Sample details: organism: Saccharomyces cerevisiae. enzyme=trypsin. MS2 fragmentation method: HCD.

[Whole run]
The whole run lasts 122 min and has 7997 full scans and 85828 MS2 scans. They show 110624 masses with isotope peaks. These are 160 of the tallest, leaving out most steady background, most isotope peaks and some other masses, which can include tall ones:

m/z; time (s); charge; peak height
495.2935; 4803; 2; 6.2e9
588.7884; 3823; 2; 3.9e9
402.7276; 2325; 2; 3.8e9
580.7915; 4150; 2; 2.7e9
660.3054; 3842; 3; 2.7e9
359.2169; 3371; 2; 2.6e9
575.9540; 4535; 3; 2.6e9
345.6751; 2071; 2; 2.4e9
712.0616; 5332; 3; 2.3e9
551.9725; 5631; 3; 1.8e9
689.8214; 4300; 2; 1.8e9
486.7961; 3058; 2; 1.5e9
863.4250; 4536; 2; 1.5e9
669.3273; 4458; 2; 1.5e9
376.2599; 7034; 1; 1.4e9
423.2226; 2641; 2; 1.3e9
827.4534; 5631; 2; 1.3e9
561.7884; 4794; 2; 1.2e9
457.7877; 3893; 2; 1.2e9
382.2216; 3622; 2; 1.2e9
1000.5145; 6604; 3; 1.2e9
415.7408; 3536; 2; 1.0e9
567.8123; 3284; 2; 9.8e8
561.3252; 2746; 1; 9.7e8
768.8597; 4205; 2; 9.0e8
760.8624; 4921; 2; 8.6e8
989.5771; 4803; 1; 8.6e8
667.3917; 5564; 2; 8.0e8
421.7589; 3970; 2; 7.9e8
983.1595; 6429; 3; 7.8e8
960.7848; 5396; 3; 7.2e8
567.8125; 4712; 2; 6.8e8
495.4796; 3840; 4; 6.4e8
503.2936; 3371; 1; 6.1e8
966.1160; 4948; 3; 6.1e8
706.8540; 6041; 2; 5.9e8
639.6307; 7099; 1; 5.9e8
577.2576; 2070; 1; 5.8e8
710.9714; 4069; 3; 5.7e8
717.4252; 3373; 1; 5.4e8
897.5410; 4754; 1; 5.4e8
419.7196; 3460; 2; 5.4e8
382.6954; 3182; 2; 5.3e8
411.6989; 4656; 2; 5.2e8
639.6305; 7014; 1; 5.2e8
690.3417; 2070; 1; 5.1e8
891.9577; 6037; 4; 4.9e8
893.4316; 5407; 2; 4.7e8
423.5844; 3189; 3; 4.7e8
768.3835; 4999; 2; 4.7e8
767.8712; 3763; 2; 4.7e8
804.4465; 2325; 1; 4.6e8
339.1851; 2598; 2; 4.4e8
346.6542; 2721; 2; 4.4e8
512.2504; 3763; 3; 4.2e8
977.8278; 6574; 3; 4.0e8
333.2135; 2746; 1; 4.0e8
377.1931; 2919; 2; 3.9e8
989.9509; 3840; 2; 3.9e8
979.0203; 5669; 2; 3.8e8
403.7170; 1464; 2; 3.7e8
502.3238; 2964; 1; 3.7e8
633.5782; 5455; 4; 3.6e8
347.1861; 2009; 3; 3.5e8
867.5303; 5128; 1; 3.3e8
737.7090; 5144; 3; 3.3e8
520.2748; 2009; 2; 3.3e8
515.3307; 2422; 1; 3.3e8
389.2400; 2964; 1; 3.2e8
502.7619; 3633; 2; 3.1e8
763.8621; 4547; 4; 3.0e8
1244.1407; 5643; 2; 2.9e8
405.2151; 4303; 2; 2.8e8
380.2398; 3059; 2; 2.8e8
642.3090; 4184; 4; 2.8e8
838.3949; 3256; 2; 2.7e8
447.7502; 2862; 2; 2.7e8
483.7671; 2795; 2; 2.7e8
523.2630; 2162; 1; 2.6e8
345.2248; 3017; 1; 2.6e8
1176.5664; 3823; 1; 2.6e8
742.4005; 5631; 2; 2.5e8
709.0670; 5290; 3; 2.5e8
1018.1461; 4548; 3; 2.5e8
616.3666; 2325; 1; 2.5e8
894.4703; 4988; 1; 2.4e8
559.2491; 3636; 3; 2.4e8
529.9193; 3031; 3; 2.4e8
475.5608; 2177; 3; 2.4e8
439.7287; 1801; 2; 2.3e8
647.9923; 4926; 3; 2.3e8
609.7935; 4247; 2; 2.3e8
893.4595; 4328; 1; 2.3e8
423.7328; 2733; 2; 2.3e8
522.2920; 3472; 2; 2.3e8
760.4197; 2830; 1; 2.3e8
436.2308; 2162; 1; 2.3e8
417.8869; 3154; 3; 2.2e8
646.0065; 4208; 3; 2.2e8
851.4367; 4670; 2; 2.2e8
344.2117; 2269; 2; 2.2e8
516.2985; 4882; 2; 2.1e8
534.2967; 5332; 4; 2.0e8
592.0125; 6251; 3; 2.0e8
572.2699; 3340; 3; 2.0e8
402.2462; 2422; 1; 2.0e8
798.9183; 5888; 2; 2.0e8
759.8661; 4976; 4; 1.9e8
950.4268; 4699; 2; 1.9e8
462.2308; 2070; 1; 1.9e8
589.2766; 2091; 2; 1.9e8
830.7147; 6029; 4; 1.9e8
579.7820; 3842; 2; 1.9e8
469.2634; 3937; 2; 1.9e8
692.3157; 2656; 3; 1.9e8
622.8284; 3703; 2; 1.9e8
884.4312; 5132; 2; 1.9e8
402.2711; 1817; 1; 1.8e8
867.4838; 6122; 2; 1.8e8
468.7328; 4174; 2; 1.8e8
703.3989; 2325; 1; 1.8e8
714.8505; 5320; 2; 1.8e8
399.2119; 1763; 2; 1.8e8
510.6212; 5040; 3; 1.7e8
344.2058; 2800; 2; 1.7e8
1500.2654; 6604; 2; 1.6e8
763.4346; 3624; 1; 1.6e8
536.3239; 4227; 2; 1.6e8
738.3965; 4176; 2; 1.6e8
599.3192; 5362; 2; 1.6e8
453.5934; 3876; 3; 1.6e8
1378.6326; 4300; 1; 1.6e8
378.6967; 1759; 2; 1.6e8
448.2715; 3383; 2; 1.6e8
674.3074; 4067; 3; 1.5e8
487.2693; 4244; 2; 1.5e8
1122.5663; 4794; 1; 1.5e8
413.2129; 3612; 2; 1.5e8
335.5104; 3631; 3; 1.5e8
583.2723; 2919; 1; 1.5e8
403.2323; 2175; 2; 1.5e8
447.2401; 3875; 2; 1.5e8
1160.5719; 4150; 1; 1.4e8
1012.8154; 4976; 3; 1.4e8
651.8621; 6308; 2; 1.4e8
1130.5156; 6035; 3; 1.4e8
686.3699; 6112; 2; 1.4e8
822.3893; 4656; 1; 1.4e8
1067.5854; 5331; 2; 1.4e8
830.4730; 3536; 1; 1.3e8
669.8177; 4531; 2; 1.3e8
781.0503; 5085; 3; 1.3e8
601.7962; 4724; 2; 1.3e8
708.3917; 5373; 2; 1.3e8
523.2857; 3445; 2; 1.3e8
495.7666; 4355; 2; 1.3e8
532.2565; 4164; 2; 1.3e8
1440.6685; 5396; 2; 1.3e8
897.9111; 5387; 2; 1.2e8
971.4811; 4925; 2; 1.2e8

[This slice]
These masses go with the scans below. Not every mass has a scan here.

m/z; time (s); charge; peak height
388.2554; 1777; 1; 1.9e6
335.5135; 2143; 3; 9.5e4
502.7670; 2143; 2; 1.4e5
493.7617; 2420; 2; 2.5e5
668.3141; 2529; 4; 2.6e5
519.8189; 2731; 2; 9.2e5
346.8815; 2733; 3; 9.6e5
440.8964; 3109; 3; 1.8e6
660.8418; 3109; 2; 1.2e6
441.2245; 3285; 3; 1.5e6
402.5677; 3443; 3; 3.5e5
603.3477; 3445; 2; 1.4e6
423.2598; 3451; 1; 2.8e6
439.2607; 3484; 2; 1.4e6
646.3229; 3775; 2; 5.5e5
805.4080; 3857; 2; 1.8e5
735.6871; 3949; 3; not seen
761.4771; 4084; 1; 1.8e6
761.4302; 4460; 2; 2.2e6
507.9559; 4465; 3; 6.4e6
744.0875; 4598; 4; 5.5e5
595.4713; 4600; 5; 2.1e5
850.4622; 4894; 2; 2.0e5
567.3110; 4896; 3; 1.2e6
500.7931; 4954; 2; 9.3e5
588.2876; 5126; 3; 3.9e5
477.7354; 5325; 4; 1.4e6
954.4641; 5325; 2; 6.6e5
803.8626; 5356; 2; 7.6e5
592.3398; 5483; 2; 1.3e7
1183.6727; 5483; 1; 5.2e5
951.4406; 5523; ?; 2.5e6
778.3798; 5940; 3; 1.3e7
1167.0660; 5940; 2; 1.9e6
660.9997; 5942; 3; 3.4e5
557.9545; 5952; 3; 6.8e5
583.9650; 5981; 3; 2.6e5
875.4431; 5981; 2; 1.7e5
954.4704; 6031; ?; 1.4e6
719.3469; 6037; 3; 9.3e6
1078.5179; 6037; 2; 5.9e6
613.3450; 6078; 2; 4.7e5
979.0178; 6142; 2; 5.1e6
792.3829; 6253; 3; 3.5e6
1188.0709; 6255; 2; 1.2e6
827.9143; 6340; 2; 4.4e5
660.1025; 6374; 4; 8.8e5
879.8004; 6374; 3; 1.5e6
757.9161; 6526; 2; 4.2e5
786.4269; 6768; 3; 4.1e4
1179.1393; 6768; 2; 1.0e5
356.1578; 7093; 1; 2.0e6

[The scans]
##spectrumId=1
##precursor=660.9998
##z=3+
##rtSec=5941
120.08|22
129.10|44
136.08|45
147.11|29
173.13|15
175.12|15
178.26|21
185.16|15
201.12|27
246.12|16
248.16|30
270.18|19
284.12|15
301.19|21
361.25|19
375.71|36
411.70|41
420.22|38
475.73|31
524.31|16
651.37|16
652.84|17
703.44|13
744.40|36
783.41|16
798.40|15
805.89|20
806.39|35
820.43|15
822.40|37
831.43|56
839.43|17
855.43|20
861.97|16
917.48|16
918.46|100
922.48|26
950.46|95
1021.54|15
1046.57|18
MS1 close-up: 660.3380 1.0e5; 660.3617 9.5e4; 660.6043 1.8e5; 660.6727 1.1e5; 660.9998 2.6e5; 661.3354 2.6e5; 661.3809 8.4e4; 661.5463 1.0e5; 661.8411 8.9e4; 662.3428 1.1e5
First choice: GVLVSLNDQISSGYYITK with an aluminium ion in place of three protons (+23.958 Da) (unlocalised) (confidence 0.90)
Peak annotations: 147.11: y(1) +K, 248.16: y(2) +T, 361.25: y(3) +I, 524.31: y(4) +Y, 744.40: y(6) +GY, 831.43: y(7) +S, 918.46: y(8) +S, 270.18: b(3) +GVL, 822.40: b(8), 950.46: b(9) +Q, 129.10: a(2), 173.13: internal-SL-CO, 201.12: internal-SL, 136.08: Y immonium

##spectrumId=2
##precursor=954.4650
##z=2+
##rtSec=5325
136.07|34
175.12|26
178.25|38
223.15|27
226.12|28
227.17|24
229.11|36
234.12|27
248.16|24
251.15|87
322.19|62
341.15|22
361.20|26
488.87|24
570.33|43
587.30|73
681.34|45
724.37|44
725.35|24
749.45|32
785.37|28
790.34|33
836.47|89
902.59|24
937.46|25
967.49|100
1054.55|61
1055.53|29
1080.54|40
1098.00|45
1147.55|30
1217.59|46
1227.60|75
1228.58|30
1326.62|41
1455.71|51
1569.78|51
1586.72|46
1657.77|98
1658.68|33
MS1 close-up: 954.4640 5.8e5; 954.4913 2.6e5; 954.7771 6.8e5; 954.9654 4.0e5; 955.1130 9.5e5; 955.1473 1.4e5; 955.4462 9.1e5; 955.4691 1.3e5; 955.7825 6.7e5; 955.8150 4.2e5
First choice: LHAMEVFLNEHPEWR (confidence 0.99)
Peak annotations: 175.12: y(1) +R, 361.20: y(2) +W, 587.30: y(4) +PE, 1080.54: y(8), 1227.60: y(9) +F, 1455.71: y(11) +EV, 1586.72: y(12) +M, 1657.77: y(13) +A, 251.15: b(2) +LH, 322.19: b(3) +A, 681.34: b(6) +MEV, 1055.53: b(9) +FLN, 785.37: y(12)-NH3++, 223.15: a(2)

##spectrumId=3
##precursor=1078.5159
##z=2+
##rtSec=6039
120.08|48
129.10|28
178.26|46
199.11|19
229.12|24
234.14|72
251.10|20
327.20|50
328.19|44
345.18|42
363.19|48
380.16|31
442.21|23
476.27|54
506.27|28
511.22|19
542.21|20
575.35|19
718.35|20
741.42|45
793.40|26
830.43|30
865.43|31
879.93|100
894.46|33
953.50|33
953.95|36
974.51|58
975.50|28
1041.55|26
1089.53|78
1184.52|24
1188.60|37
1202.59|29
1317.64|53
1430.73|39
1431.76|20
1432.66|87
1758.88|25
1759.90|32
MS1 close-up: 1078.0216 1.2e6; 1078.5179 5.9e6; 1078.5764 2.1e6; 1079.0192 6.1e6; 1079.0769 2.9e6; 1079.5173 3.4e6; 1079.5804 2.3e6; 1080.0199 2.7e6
First choice: YSFPTKDEFFTSMVLESK (confidence 0.99)
Peak annotations: 234.14: y(2) +SK, 363.19: y(3) +E, 476.27: y(4) +L, 575.35: y(5) +V, 793.40: y(7) +SM, 894.46: y(8) +T, 1041.55: y(9) +F, 1188.60: y(10) +F, 1317.64: y(11) +E, 1432.66: y(12) +D, 1758.88: y(15) +PTK, 879.93: y(15)++, 251.10: b(2) +YS, 129.10: y(1)-H2O, 345.18: y(3)-H2O, 380.16: b(3)-H2O, 199.11: internal-PT, 327.20: internal-PTK, 120.08: F immonium, 1759.90: y(15) iso1

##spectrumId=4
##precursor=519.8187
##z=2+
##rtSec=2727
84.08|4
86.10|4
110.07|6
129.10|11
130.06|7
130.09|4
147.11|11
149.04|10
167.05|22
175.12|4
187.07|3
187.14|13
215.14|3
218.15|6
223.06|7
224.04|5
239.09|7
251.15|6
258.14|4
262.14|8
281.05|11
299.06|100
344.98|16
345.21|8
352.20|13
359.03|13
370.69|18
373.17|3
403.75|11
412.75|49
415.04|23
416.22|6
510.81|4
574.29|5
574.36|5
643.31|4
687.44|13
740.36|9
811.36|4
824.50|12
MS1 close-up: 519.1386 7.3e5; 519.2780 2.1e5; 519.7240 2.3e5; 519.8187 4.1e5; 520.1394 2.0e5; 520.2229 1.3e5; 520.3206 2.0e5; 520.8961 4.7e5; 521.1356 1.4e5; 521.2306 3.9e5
First choice: TIHLTKPTK (confidence 0.99)
Peak annotations: 147.11: y(1) +K, 345.21: y(3) +PT, 687.44: y(6) +LTK, 824.50: y(7) +H, 412.75: y(7)++, 215.14: b(2) +TI, 352.20: b(3) +H, 129.10: y(1)-H2O, 130.09: y(1)-NH3, 403.75: y(7)-H2O++, 187.14: a(2), 510.81: precursor-H2O++, 84.08: K-NH3 immonium, 86.10: L/I immonium, 110.07: H immonium

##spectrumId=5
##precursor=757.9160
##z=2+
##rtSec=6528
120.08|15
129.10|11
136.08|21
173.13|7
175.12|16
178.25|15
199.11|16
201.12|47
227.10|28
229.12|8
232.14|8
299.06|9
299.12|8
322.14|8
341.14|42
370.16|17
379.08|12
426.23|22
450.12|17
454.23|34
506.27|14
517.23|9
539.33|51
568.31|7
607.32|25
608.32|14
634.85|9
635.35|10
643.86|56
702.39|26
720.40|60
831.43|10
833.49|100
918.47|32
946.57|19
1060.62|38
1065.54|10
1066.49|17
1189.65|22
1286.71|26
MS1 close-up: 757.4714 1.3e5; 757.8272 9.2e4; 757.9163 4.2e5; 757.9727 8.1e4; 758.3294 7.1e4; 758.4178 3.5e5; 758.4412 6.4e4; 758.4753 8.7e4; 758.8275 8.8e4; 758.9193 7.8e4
First choice: DLPENIILTSLMR (confidence 0.99)
Peak annotations: 175.12: y(1) +R, 506.27: y(4) +SLM, 607.32: y(5) +T, 720.40: y(6) +L, 833.49: y(7) +I, 946.57: y(8) +I, 1060.62: y(9) +N, 1189.65: y(10) +E, 1286.71: y(11) +P, 643.86: y(11)++, 229.12: b(2) +DL, 702.39: y(6)-H2O, 634.85: y(11)-H2O++, 635.35: y(11)-NH3++, 201.12: a(2), 199.11: internal-PE-CO, 227.10: internal-PE, 341.14: internal-PEN, 454.23: internal-LPEN

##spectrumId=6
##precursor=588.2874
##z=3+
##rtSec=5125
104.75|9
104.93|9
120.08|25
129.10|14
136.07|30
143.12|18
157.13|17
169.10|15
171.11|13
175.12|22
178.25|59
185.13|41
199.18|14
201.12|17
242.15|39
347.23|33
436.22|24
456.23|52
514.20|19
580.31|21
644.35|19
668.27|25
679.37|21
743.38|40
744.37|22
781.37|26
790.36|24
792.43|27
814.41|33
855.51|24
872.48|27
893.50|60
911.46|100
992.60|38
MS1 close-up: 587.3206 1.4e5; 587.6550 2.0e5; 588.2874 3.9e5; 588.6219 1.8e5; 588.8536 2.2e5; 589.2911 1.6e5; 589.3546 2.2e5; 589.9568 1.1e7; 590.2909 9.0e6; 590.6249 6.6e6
First choice: M(ox)KNDYLAPAYEYLR (confidence 0.99)
Peak annotations: 175.12: y(1) +R, 580.31: y(4) +EYL, 743.38: y(5) +Y, 814.41: y(6) +A, 911.46: y(7) +P, 456.23: y(7)++, 744.37: y(12)++, 668.27: b(5), 781.37: b(6) +L, 136.07: Y immonium

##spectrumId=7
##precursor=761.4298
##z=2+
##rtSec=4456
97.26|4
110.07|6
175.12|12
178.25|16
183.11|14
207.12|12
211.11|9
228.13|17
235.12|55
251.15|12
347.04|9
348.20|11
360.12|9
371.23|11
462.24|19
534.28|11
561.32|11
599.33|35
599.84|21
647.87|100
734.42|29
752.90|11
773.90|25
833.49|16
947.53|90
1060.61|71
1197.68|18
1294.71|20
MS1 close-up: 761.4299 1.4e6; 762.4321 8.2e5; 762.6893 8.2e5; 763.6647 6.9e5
First choice: LNPHINVVTYPVR (confidence 0.99)
Peak annotations: 175.12: y(1) +R, 371.23: y(3) +PV, 734.42: y(6) +VTY, 833.49: y(7) +V, 947.53: y(8) +N, 1060.61: y(9) +I, 1197.68: y(10) +H, 599.33: y(10)++, 1294.71: y(11) +P, 647.87: y(11)++, 228.13: b(2) +LN, 462.24: b(4) +PH, 211.11: b(2)-NH3, 752.90: precursor-NH3++, 207.12: internal-PH-CO, 235.12: internal-PH, 251.15: internal-HI, 348.20: internal-PHI, 110.07: H immonium

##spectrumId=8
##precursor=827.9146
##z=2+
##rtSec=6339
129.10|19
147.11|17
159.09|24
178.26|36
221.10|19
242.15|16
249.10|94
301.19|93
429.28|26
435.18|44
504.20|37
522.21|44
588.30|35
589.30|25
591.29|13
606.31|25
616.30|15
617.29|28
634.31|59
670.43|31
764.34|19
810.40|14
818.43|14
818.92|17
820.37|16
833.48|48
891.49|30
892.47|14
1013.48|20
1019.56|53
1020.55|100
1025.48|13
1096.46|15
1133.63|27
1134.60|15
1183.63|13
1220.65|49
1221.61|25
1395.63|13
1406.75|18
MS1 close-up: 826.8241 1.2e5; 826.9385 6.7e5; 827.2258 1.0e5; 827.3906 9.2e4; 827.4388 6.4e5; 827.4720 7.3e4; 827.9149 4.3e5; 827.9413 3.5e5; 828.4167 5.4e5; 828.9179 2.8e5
First choice: (pyro)-QHWSIEFNALDALK (confidence 0.99)
Peak annotations: 147.11: y(1) +K, 891.49: y(8), 1020.55: y(9) +E, 1133.63: y(10) +I, 1220.65: y(11) +S, 1406.75: y(12) +W, 249.10: b(2) +(pyro)-QH, 435.18: b(3) +W, 522.21: b(4) +S, 764.34: b(6) +IE, 1395.63: b(12), 129.10: y(1)-H2O, 504.20: b(4)-H2O, 617.29: b(5)-H2O, 221.10: a(2), 818.92: precursor-H2O++, 159.09: W immonium

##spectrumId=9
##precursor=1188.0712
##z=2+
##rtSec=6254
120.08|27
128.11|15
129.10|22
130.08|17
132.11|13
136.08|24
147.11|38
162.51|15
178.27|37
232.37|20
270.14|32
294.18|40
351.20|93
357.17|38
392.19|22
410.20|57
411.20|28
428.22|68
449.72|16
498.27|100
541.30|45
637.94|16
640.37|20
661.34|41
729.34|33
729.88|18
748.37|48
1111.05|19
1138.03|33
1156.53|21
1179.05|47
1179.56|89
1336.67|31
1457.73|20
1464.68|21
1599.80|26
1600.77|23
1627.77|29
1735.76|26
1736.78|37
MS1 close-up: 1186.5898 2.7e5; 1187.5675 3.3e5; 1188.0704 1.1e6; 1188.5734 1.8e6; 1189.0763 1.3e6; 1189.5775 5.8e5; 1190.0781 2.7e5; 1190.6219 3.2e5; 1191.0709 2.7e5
First choice: (ac)-LNSAIVYDRDFQYSYFGFK (confidence 0.90)
Peak annotations: 147.11: y(1) +K, 294.18: y(2) +F, 351.20: y(3) +G, 498.27: y(4) +F, 661.34: y(5) +Y, 748.37: y(6) +S, 729.34: y(11)++, 1735.76: y(13) +YD, 270.14: b(2) +(ac)-LN, 357.17: b(3) +S, 428.22: b(4) +A, 541.30: b(5) +I, 640.37: b(6) +V, 1336.67: b(11), 1627.77: b(13) +QY, 129.10: y(1)-H2O, 130.08: y(1)-NH3, 410.20: b(4)-H2O, 128.11: a(1), 1179.05: precursor-H2O++, 1179.56: precursor-NH3++, 120.08: F immonium, 136.08: Y immonium

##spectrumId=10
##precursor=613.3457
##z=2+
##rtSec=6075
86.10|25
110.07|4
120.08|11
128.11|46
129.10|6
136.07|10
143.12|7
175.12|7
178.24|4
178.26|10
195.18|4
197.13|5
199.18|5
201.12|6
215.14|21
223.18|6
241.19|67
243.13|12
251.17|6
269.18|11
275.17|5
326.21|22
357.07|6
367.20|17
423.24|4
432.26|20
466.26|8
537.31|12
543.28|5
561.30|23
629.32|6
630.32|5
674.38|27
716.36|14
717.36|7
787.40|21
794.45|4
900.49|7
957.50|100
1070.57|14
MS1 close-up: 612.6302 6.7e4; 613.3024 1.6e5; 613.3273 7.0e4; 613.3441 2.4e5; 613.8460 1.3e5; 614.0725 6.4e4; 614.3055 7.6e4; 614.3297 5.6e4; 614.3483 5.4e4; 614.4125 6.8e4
First choice: (ac)-LIGLASYVGYK (confidence 0.80)
Peak annotations: 367.20: y(3) +GYK, 466.26: y(4) +V, 629.32: y(5) +Y, 716.36: y(6) +S, 787.40: y(7) +A, 900.49: y(8) +L, 957.50: y(9) +G, 1070.57: y(10) +I, 269.18: b(2) +(ac)-LI, 326.21: b(3) +G, 129.10: y(1)-H2O, 251.17: b(2)-H2O, 128.11: a(1), 241.19: a(2), 86.10: L/I immonium, 136.07: Y immonium

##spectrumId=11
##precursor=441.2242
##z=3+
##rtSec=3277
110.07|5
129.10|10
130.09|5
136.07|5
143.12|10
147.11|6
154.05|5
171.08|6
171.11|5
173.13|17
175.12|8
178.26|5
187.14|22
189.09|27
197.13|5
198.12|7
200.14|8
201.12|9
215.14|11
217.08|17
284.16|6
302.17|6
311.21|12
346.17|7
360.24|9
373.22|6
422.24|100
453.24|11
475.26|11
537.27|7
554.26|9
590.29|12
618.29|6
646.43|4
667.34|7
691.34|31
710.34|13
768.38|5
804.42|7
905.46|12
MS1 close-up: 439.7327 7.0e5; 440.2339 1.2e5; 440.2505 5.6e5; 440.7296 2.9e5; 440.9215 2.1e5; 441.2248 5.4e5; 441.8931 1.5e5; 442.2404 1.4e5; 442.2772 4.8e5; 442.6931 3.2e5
First choice: SESITITN(deam)DKGR (confidence 0.99)
Peak annotations: 175.12: y(1) +R, 360.24: y(3) +KG, 475.26: y(4) +D, 590.29: y(5) +N(deam), 691.34: y(6) +T, 346.17: y(6)++, 804.42: y(7) +I, 905.46: y(8) +T, 453.24: y(8)++, 217.08: b(2) +SE, 189.09: a(2), 284.16: internal-SIT-H2O, 302.17: internal-SIT

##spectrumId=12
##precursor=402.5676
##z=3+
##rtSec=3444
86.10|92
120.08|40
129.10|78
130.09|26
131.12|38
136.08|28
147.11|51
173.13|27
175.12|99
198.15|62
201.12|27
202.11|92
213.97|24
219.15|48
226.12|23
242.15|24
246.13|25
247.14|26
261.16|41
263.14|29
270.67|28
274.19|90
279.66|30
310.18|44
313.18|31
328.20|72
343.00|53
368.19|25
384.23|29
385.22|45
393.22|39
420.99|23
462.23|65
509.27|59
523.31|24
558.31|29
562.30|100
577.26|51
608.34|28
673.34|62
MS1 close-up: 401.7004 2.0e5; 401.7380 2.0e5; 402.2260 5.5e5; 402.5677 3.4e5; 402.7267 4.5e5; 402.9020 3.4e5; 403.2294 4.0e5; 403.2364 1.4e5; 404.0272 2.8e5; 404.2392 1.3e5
First choice: SKAPITVAQYK (confidence 0.99)
Peak annotations: 147.11: y(1) +K, 310.18: y(2) +Y, 509.27: y(4) +AQ, 608.34: y(5) +V, 384.23: b(4), 129.10: y(1)-H2O, 130.09: y(1)-NH3, 86.10: L/I immonium, 136.08: Y immonium

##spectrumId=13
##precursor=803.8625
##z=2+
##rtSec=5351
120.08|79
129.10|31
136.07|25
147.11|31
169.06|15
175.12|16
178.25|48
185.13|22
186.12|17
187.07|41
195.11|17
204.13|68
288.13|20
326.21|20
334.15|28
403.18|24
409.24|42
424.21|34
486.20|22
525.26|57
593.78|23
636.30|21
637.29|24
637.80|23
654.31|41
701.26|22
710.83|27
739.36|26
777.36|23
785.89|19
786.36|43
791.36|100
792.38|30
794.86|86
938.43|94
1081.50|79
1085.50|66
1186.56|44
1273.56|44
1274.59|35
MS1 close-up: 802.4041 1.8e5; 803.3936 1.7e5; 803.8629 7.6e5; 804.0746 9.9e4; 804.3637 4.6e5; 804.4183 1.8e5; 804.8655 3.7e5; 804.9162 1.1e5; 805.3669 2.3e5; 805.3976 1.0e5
First choice: EGFSTFFHETGYGK (confidence 0.99)
Peak annotations: 147.11: y(1) +K, 204.13: y(2) +G, 424.21: y(4) +GY, 525.26: y(5) +T, 654.31: y(6) +E, 791.36: y(7) +H, 938.43: y(8) +F, 1085.50: y(9) +F, 1186.56: y(10) +T, 593.78: y(10)++, 1273.56: y(11) +S, 637.29: y(11)++, 710.83: y(12)++ +F, 187.07: b(2) +EG, 334.15: b(3) +F, 129.10: y(1)-H2O, 186.12: y(2)-H2O, 636.30: y(6)-H2O, 169.06: b(2)-H2O, 794.86: precursor-H2O++, 120.08: F immonium, 136.07: Y immonium

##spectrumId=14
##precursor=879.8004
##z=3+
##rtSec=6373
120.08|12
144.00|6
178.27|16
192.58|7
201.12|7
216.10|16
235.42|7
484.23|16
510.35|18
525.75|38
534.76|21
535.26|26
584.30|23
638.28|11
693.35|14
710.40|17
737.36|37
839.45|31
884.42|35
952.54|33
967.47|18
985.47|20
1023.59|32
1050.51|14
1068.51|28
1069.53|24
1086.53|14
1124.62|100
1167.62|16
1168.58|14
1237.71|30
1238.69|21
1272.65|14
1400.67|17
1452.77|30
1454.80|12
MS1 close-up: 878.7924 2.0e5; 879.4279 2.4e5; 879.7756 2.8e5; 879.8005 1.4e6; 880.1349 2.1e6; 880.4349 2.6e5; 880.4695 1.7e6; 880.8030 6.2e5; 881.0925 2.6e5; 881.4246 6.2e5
First choice: AAAHTADVFTTVSQITALEAEHLLK (confidence 0.90)
Peak annotations: 510.35: y(4), 839.45: y(7) +EAE, 952.54: y(8) +L, 1023.59: y(9) +A, 1124.62: y(10) +T, 1237.71: y(11) +I, 638.28: b(7), 737.36: b(8) +V, 884.42: b(9) +F, 985.47: b(10) +T, 1086.53: b(11) +T, 1400.67: b(14) +VSQ, 967.47: b(10)-H2O, 484.23: b(10)-H2O++, 1068.51: b(11)-H2O, 534.76: b(11)-H2O++, 584.30: b(12)-H2O++, 201.12: internal-TV, 216.10: internal-SQ, 120.08: F immonium, 535.26: b(11)-H2O++ iso1

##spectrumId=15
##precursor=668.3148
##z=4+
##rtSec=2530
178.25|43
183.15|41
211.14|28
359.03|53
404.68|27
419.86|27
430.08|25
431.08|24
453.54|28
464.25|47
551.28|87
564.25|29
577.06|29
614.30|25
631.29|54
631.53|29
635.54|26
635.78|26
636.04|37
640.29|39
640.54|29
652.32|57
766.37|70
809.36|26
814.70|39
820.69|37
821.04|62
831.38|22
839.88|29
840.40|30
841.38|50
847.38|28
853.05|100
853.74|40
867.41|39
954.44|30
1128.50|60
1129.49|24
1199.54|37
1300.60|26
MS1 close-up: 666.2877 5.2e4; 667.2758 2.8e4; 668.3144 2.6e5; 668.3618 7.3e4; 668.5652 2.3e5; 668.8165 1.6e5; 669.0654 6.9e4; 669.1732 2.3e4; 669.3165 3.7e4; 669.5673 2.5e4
First choice: LPSSSPHSQAPSGHTASSSTNTSSTTR (confidence 0.90)
Peak annotations: 464.25: y(4), 551.28: y(5) +S, 652.32: y(6) +T, 766.37: y(7) +N, 867.41: y(8) +T, 954.44: y(9) +S, 1128.50: y(11) +SS, 1199.54: y(12) +A, 1300.60: y(13) +T, 839.88: y(17)++, 820.69: y(25)+++, 853.05: y(26)+++ +P, 211.14: b(2) +LP, 183.15: a(2)

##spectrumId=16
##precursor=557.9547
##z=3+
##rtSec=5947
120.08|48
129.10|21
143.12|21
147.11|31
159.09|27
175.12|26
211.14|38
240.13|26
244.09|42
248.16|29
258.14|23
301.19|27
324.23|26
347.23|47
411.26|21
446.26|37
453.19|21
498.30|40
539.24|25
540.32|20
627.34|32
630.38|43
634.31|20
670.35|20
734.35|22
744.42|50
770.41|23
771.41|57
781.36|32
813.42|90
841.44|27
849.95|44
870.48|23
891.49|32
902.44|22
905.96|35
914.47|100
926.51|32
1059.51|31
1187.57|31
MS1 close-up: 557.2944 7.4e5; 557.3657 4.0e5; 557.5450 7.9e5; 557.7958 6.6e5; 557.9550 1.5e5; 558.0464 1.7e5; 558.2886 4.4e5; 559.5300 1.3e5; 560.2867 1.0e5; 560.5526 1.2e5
Against scan 8, the neutral mass is about 17.03 Da heavier. Recurring here: that scan's y(1) and y(8). Moved by the same mass: scan 8's b(4) to 539.24, b(6) to 781.36.
First choice: QHWSIEFNALDALK (confidence 0.90)
Peak annotations: 147.11: y(1) +K, 446.26: y(4) +DAL, 630.38: y(6) +AL, 744.42: y(7) +N, 891.49: y(8) +F, 539.24: b(4), 781.36: b(6) +IE, 129.10: y(1)-H2O, 634.31: b(5)-H2O, 120.08: F immonium, 159.09: W immonium

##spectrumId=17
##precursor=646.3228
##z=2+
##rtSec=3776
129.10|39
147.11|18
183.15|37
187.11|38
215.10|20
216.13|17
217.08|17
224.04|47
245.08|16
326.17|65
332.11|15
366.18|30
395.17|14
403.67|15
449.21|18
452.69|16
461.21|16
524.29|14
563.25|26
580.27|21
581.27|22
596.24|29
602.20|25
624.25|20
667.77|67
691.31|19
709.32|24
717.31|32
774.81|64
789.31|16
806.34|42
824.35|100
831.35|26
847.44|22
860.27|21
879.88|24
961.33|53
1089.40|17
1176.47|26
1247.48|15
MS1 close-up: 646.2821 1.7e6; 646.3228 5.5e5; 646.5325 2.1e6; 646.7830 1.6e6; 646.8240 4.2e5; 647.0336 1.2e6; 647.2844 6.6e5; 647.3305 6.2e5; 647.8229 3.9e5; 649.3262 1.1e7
First choice: DESLTDKNIEK (confidence 0.50)
Peak annotations: 147.11: y(1) +K, 847.44: y(7), 524.29: y(9)++ +SL, 245.08: b(2) +DE, 332.11: b(3) +S, 129.10: y(1)-H2O, 217.08: a(2)

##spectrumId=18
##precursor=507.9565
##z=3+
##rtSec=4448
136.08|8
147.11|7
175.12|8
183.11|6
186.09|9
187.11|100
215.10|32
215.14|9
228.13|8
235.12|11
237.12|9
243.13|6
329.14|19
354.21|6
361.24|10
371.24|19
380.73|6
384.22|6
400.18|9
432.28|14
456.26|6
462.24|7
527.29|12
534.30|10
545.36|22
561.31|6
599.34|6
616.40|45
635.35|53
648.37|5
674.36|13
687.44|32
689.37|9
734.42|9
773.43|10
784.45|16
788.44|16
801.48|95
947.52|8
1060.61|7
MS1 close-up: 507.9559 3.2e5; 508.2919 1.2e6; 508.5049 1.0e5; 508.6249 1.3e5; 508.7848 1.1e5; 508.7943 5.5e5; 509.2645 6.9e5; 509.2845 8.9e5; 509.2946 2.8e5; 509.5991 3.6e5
Same neutral mass as scan 7, in a different charge state and at about the same time. The peaks in common include that scan's b(2), b(4), y(1), y(3), y(6), y(8), y(9) and y(10)++.
First choice: LNPHINVVTYPVR (confidence 0.99)
Peak annotations: 175.12: y(1) +R, 371.24: y(3) +PV, 534.30: y(4) +Y, 635.35: y(5) +T, 734.42: y(6) +V, 947.52: y(8) +NV, 1060.61: y(9) +I, 599.34: y(10)++ +H, 228.13: b(2) +LN, 462.24: b(4) +PH, 689.37: b(6) +IN, 788.44: b(7) +V, 354.21: y(3)-NH3, 561.31: internal-PHINV, 136.08: Y immonium

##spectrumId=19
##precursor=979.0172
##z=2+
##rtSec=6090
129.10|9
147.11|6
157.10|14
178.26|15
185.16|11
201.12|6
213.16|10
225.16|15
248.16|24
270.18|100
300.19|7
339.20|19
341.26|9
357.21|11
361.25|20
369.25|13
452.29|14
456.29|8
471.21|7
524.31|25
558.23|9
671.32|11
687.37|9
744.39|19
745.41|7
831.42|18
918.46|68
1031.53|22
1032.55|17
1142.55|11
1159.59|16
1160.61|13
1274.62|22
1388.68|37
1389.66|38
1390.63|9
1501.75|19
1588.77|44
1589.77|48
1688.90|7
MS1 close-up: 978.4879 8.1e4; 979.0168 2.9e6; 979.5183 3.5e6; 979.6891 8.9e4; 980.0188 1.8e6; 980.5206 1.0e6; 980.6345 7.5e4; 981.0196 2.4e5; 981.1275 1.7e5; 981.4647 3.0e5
Relative to scan 1, the neutral mass is about 23.96 Da lighter. Recurring here: scan 1's b(3), y(1), y(2), y(3), y(4), y(6), y(7) and y(8).
First choice: GVLVSLNDQISSGYYITK (confidence 0.99)
Peak annotations: 147.11: y(1) +K, 248.16: y(2) +T, 361.25: y(3) +I, 524.31: y(4) +Y, 687.37: y(5) +Y, 744.39: y(6) +G, 831.42: y(7) +S, 918.46: y(8) +S, 1031.53: y(9) +I, 1159.59: y(10) +Q, 1274.62: y(11) +D, 1388.68: y(12) +N, 1501.75: y(13) +L, 1588.77: y(14) +S, 157.10: b(2) +GV, 270.18: b(3) +L, 369.25: b(4) +V, 456.29: b(5) +S, 1142.55: y(10)-NH3, 129.10: a(2), 341.26: a(4), 185.16: internal-VL-CO, 201.12: internal-SL, 213.16: internal-VL, 300.19: internal-LVS, 1589.77: y(14) iso1

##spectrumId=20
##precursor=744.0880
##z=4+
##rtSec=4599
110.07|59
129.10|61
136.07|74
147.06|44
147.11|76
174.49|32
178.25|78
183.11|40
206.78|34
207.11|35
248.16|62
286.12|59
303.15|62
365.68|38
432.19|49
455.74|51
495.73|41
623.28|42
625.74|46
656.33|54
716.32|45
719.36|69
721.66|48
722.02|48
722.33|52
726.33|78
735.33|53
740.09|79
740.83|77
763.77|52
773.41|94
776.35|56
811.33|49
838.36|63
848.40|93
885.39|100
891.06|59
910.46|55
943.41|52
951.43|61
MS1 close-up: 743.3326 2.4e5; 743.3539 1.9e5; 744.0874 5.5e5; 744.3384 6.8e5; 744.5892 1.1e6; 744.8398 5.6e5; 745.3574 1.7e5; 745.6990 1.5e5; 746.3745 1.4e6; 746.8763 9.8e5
First choice: C[+71.0371]KEYTDC[+71.0371]QHFEFLNYHNNPSLTK (confidence 0.90)
Peak annotations: 147.11: y(1) +K, 248.16: y(2) +T, 773.41: y(7), 910.46: y(8) +H, 455.74: y(8)++, 721.66: y(17)+++, 891.06: y(21)+++, 303.15: b(2) +C[+71.0371]K, 432.19: b(3) +E, 811.33: b(6) +YTD, 625.74: b(9)++ +C[+71.0371]QH, 129.10: y(1)-H2O, 286.12: b(2)-NH3, 147.06: a(1), 110.07: H immonium, 136.07: Y immonium

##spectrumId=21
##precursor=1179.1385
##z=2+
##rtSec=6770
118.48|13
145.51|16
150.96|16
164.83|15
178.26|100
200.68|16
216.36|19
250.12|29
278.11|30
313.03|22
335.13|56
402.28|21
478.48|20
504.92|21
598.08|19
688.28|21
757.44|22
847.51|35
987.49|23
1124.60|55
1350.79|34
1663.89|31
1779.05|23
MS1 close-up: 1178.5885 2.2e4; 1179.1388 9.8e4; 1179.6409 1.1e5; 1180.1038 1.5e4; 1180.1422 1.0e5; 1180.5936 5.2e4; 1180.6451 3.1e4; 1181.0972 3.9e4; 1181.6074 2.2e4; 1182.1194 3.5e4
First choice: NYGVFLNQALINYGLQFLAAK (confidence 0.90)
Peak annotations: 402.28: y(4), 847.51: y(8), 1124.60: y(10) +NY, 1350.79: y(12) +LI, 1663.89: y(15) +NQA, 278.11: b(2) +NY, 335.13: b(3) +G, 250.12: a(2)

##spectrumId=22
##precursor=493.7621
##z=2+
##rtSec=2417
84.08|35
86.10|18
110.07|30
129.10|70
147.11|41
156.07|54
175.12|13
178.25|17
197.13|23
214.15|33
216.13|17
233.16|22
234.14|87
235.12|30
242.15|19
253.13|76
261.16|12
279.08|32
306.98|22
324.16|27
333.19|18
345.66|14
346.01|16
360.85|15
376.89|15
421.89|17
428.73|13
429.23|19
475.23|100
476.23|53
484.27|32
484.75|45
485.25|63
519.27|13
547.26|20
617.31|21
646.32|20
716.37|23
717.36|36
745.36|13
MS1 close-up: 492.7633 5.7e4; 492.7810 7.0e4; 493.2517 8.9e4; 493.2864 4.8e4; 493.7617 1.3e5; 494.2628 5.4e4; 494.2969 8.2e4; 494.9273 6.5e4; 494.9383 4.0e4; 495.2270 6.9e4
First choice: QLQGHVAPH (confidence 0.99)
Peak annotations: 156.07: y(1) +H, 253.13: y(2) +P, 324.16: y(3) +A, 617.31: y(6) +GHV, 745.36: y(7) +Q, 242.15: b(2) +QL, 235.12: y(2)-H2O, 547.26: b(5)-NH3, 646.32: b(6)-NH3, 716.37: b(7)-H2O, 717.36: b(7)-NH3, 214.15: a(2), 484.75: precursor-H2O++, 485.25: precursor-NH3++, 86.10: L/I immonium, 110.07: H immonium

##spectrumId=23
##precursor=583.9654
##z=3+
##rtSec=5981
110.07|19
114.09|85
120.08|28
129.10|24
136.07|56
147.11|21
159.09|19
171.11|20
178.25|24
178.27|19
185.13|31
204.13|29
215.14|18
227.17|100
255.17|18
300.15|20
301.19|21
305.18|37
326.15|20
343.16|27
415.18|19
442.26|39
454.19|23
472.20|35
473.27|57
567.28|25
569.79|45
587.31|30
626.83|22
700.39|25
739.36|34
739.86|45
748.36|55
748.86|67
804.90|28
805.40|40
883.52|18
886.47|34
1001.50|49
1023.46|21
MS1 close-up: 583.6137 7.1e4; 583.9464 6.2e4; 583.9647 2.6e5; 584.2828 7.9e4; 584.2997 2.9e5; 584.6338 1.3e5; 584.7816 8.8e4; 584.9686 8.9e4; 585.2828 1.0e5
First choice: (ac)-VIEDLHDWINPATGK (confidence 0.85)
Peak annotations: 147.11: y(1) +K, 204.13: y(2) +G, 305.18: y(3) +T, 473.27: y(5) +PA, 587.31: y(6) +N, 700.39: y(7) +I, 886.47: y(8) +W, 1001.50: y(9) +D, 569.79: y(10)++ +H, 748.36: y(13)++ +EDL, 804.90: y(14)++ +I, 255.17: b(2) +(ac)-VI, 129.10: y(1)-H2O, 739.36: y(13)-H2O++, 739.86: y(13)-NH3++, 114.09: a(1), 227.17: a(2), 110.07: H immonium, 159.09: W immonium, 748.86: y(13)++ iso1, 805.40: y(14)++ iso1

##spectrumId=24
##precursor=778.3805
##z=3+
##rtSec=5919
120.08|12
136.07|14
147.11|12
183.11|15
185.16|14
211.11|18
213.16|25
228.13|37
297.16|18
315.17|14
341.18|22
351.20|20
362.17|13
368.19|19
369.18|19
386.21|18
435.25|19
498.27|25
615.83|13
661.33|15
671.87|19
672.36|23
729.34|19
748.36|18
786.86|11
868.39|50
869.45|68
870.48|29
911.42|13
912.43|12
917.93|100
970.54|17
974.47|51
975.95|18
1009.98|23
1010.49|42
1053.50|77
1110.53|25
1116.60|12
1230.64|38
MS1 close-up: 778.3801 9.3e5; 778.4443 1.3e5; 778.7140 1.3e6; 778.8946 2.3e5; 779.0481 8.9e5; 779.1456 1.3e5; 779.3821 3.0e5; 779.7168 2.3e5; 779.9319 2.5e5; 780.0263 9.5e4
Compared with scan 9, this peptide measures about 42.01 Da lighter. The peaks in common include scan 9's y(1), y(3), y(4), y(5), y(6) and y(11)++. Shifted by that mass: scan 9's b(2) to 228.13, b(3) to 315.17, b(4) to 386.21.
First choice: LNSAIVYDRDFQYSYFGFK (confidence 0.99)
Peak annotations: 147.11: y(1) +K, 351.20: y(3) +GF, 498.27: y(4) +F, 661.33: y(5) +Y, 748.36: y(6) +S, 911.42: y(7) +Y, 729.34: y(11)++, 786.86: y(12)++ +D, 868.39: y(13)++ +Y, 917.93: y(14)++ +V, 974.47: y(15)++ +I, 1009.98: y(16)++ +A, 1053.50: y(17)++ +S, 1110.53: y(18)++ +N, 228.13: b(2) +LN, 315.17: b(3) +S, 386.21: b(4) +A, 211.11: b(2)-NH3, 297.16: b(3)-H2O, 368.19: b(4)-H2O, 369.18: b(4)-NH3, 185.16: internal-IV-CO, 213.16: internal-IV, 120.08: F immonium, 136.07: Y immonium

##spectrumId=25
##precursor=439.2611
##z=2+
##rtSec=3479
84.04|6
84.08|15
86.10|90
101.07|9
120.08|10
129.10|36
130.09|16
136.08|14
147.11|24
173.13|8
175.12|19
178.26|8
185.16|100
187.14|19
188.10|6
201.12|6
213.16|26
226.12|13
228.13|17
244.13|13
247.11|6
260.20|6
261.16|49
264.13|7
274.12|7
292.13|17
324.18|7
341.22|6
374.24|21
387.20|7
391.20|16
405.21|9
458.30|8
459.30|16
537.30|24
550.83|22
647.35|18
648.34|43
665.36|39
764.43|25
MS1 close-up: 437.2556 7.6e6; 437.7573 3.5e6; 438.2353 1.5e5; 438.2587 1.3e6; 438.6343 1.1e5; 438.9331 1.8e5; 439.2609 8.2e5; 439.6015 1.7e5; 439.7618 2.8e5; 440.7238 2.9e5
First choice: IVQYINK (confidence 0.95)
Peak annotations: 147.11: y(1) +K, 261.16: y(2) +N, 374.24: y(3) +I, 537.30: y(4) +Y, 665.36: y(5) +Q, 764.43: y(6) +V, 213.16: b(2) +IV, 341.22: b(3) +Q, 129.10: y(1)-H2O, 130.09: y(1)-NH3, 244.13: y(2)-NH3, 648.34: y(5)-NH3, 185.16: a(2), 228.13: internal-VQ, 264.13: internal-QY-CO, 292.13: internal-QY, 391.20: internal-VQY, 405.21: internal-QYI, 84.04: Q-NH3 immonium, 84.08: K-NH3 immonium, 86.10: L/I immonium, 101.07: Q immonium, 136.08: Y immonium

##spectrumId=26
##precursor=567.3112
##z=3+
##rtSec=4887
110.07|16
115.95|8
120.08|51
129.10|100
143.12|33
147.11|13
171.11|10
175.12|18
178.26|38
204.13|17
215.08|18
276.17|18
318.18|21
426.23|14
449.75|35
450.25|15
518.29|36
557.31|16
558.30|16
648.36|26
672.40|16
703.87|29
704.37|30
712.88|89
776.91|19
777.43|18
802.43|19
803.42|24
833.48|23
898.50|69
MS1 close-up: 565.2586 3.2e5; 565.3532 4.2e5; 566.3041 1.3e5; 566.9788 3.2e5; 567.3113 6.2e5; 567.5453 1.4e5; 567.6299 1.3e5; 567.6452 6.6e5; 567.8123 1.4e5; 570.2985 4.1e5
First choice: FKELFHPEQLINGK (confidence 0.99)
Peak annotations: 147.11: y(1) +K, 204.13: y(2) +G, 318.18: y(3) +N, 672.40: y(6) +QLI, 898.50: y(8) +PE, 449.75: y(8)++, 648.36: y(11)++ +LFH, 712.88: y(12)++ +E, 776.91: y(13)++ +K, 276.17: b(2) +FK, 518.29: b(4) +EL, 802.43: b(6) +FH, 450.25: b(7)++ +P, 129.10: y(1)-H2O, 703.87: y(12)-H2O++, 704.37: y(12)-NH3++, 110.07: H immonium, 120.08: F immonium

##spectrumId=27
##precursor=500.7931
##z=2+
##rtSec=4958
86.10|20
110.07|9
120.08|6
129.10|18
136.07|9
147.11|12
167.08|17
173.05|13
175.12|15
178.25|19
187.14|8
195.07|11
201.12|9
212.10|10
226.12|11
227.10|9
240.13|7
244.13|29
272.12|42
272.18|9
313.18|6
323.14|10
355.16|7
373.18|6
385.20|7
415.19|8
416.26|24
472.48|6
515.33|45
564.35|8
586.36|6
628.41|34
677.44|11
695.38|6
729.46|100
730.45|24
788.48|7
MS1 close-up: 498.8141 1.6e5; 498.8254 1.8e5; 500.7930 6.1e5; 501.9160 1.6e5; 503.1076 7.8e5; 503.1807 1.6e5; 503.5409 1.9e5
First choice: N(deam)GVTLVQIR (confidence 0.98)
Peak annotations: 175.12: y(1) +R, 416.26: y(3) +QI, 515.33: y(4) +V, 628.41: y(5) +L, 729.46: y(6) +T, 173.05: b(2) +N(deam)G, 272.12: b(3) +V, 355.16: b(4)-H2O, 244.13: a(3), 201.12: internal-VT, 86.10: L/I immonium

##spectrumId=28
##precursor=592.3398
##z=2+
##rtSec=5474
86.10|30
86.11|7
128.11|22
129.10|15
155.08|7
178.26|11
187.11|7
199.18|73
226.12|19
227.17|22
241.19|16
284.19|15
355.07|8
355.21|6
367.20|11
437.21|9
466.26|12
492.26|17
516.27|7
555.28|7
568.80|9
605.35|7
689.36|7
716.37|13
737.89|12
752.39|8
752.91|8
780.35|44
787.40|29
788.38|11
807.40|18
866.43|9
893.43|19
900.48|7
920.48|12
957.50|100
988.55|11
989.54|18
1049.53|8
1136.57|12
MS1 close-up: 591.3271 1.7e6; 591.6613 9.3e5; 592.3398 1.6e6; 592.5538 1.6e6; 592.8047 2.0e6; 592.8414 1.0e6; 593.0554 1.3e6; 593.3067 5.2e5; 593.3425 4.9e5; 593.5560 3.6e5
First choice: LIGLASYVGYK (confidence 0.99)
Peak annotations: 367.20: y(3) +GYK, 466.26: y(4) +V, 716.37: y(6) +SY, 787.40: y(7) +A, 900.48: y(8) +L, 957.50: y(9) +G, 227.17: b(2) +LI, 129.10: y(1)-H2O, 199.18: a(2), 86.10: L/I immonium
Likely interfering peptide: AVEHLDDLPGALSELSDLHAHK [z=4] - 437.21: b(4), 605.35: y(5), 780.35: b(7), 807.40: y(7), 893.43: b(8), 1049.53: y(9)

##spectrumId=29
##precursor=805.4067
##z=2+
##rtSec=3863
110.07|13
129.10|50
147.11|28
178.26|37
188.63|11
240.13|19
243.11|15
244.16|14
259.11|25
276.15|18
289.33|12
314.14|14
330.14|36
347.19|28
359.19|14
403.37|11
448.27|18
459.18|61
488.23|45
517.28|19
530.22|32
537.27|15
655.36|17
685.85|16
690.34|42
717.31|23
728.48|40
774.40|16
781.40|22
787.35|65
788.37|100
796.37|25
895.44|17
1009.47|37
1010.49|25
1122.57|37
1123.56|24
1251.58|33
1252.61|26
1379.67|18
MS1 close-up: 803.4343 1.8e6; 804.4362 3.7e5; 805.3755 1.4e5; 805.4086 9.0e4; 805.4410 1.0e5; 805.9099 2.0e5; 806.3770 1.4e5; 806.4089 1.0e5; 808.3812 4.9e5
First choice: TEKEINNGEFTSIK (confidence 0.90)
Peak annotations: 147.11: y(1) +K, 448.27: y(4) +TSI, 781.40: y(7) +GEF, 895.44: y(8) +N, 1122.57: y(10) +IN, 690.34: y(12)++ +KE, 359.19: b(3) +TEK, 488.23: b(4) +E, 129.10: y(1)-H2O

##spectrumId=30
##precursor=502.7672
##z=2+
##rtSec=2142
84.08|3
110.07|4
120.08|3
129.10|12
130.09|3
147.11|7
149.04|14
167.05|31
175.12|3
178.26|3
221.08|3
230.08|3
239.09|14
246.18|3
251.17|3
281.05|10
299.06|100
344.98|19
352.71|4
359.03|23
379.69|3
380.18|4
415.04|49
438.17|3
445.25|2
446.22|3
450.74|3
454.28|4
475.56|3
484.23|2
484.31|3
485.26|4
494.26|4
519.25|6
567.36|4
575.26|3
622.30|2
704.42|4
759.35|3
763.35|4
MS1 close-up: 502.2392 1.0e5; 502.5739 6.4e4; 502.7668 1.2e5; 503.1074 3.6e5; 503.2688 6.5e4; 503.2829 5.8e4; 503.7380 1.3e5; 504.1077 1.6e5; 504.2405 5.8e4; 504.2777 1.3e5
First choice: DNAHIAHVK (confidence 0.90)
Peak annotations: 147.11: y(1) +K, 246.18: y(2) +V, 454.28: y(4) +AH, 567.36: y(5) +I, 704.42: y(6) +H, 352.71: y(6)++, 445.25: y(8)++ +NA, 230.08: b(2) +DN, 438.17: b(4) +AH, 622.30: b(6) +IA, 759.35: b(7) +H, 380.18: b(7)++, 129.10: y(1)-H2O, 130.09: y(1)-NH3, 494.26: precursor-NH3++, 84.08: K-NH3 immonium, 110.07: H immonium

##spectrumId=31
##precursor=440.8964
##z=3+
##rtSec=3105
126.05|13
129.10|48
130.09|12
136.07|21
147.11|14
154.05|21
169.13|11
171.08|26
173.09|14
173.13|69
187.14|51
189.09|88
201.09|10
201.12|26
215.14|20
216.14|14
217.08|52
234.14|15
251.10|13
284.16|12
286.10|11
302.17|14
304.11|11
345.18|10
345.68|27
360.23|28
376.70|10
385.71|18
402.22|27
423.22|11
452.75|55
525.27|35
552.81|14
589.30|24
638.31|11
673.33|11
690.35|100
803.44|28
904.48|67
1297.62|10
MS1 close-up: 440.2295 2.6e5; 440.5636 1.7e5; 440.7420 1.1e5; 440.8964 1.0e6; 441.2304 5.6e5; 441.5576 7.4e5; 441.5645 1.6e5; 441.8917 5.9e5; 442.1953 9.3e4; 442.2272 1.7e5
Compared with scan 11, the neutral mass is about 0.98 Da lighter. The peaks in common include that scan's b(2) and y(3). Moved by the same mass, divided by the ion's charge: that scan's y(5) to 589.30, y(6) to 690.35, y(6)++ to 345.68, y(7) to 803.44, y(8) to 904.48.
First choice: SESITITNDKGR (confidence 0.99)
Peak annotations: 360.23: y(3) +KGR, 589.30: y(5) +ND, 690.35: y(6) +T, 345.68: y(6)++, 803.44: y(7) +I, 402.22: y(7)++, 904.48: y(8) +T, 452.75: y(8)++, 552.81: y(10)++ +SI, 217.08: b(2) +SE, 304.11: b(3) +S, 673.33: y(6)-NH3, 286.10: b(3)-H2O, 189.09: a(2), 173.13: internal-SI-CO, 187.14: internal-IT-CO, 201.12: internal-SI, 215.14: internal-IT, 284.16: internal-SIT-H2O, 302.17: internal-SIT

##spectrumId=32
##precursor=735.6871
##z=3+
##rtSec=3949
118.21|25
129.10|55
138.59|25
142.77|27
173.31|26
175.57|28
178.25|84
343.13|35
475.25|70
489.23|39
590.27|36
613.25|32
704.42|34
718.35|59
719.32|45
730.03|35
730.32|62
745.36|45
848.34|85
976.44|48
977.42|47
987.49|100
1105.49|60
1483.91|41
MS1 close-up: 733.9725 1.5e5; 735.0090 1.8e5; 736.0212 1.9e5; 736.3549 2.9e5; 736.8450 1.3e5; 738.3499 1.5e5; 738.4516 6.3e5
First choice: KGESQTNIEIEKEEDWNR (confidence 0.90)
Peak annotations: 475.25: y(3) +WNR, 590.27: y(4) +D, 719.32: y(5) +E, 848.34: y(6) +E, 976.44: y(7) +K, 1105.49: y(8) +E, 745.36: b(7), 987.49: b(9) +IE

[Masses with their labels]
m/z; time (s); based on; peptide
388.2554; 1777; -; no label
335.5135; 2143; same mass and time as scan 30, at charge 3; DNAHIAHVK
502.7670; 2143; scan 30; DNAHIAHVK
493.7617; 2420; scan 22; QLQGHVAPH
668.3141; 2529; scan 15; LPSSSPHSQAPSGHTASSSTNTSSTTR
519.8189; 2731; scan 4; TIHLTKPTK
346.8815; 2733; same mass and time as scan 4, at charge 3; TIHLTKPTK
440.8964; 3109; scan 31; SESITITNDKGR
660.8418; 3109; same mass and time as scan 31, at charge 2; SESITITNDKGR
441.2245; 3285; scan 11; SESITITN(deam)DKGR
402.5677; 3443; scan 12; SKAPITVAQYK
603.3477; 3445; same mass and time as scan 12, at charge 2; SKAPITVAQYK
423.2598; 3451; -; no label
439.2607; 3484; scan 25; IVQYINK
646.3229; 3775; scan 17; DESLTDKNIEK (only a guess)
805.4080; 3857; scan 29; TEKEINNGEFTSIK
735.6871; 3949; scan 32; KGESQTNIEIEKEEDWNR
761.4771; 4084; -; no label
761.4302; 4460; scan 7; LNPHINVVTYPVR
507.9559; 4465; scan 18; LNPHINVVTYPVR
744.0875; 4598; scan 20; C[+71.0371]KEYTDC[+71.0371]QHFEFLNYHNNPSLTK
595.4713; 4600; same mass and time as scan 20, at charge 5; C[+71.0371]KEYTDC[+71.0371]QHFEFLNYHNNPSLTK
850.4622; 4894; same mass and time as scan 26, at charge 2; FKELFHPEQLINGK
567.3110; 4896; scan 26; FKELFHPEQLINGK
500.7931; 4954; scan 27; N(deam)GVTLVQIR
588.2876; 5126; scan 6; M(ox)KNDYLAPAYEYLR
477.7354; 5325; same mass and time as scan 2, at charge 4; LHAMEVFLNEHPEWR
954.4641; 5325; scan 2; LHAMEVFLNEHPEWR
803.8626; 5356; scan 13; EGFSTFFHETGYGK
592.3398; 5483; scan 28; LIGLASYVGYK
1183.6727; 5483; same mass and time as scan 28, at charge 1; LIGLASYVGYK
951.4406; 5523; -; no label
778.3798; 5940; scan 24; LNSAIVYDRDFQYSYFGFK
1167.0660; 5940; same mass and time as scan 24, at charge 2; LNSAIVYDRDFQYSYFGFK
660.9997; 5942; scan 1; GVLVSLNDQISSGYYITK + an aluminium ion in place of three protons (+23.958 Da) (site open)
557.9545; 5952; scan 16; QHWSIEFNALDALK
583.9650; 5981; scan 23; (ac)-VIEDLHDWINPATGK
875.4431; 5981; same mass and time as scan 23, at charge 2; (ac)-VIEDLHDWINPATGK
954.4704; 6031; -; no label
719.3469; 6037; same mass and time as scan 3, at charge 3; YSFPTKDEFFTSMVLESK
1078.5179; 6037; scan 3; YSFPTKDEFFTSMVLESK
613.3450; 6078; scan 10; (ac)-LIGLASYVGYK (uncertain)
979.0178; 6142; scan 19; GVLVSLNDQISSGYYITK
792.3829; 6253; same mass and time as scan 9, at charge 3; (ac)-LNSAIVYDRDFQYSYFGFK
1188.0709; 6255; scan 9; (ac)-LNSAIVYDRDFQYSYFGFK
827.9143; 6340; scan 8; (pyro)-QHWSIEFNALDALK
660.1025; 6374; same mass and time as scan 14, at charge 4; AAAHTADVFTTVSQITALEAEHLLK
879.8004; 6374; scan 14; AAAHTADVFTTVSQITALEAEHLLK
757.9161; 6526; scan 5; DLPENIILTSLMR
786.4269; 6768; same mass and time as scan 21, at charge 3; NYGVFLNQALINYGLQFLAAK
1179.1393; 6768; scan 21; NYGVFLNQALINYGLQFLAAK
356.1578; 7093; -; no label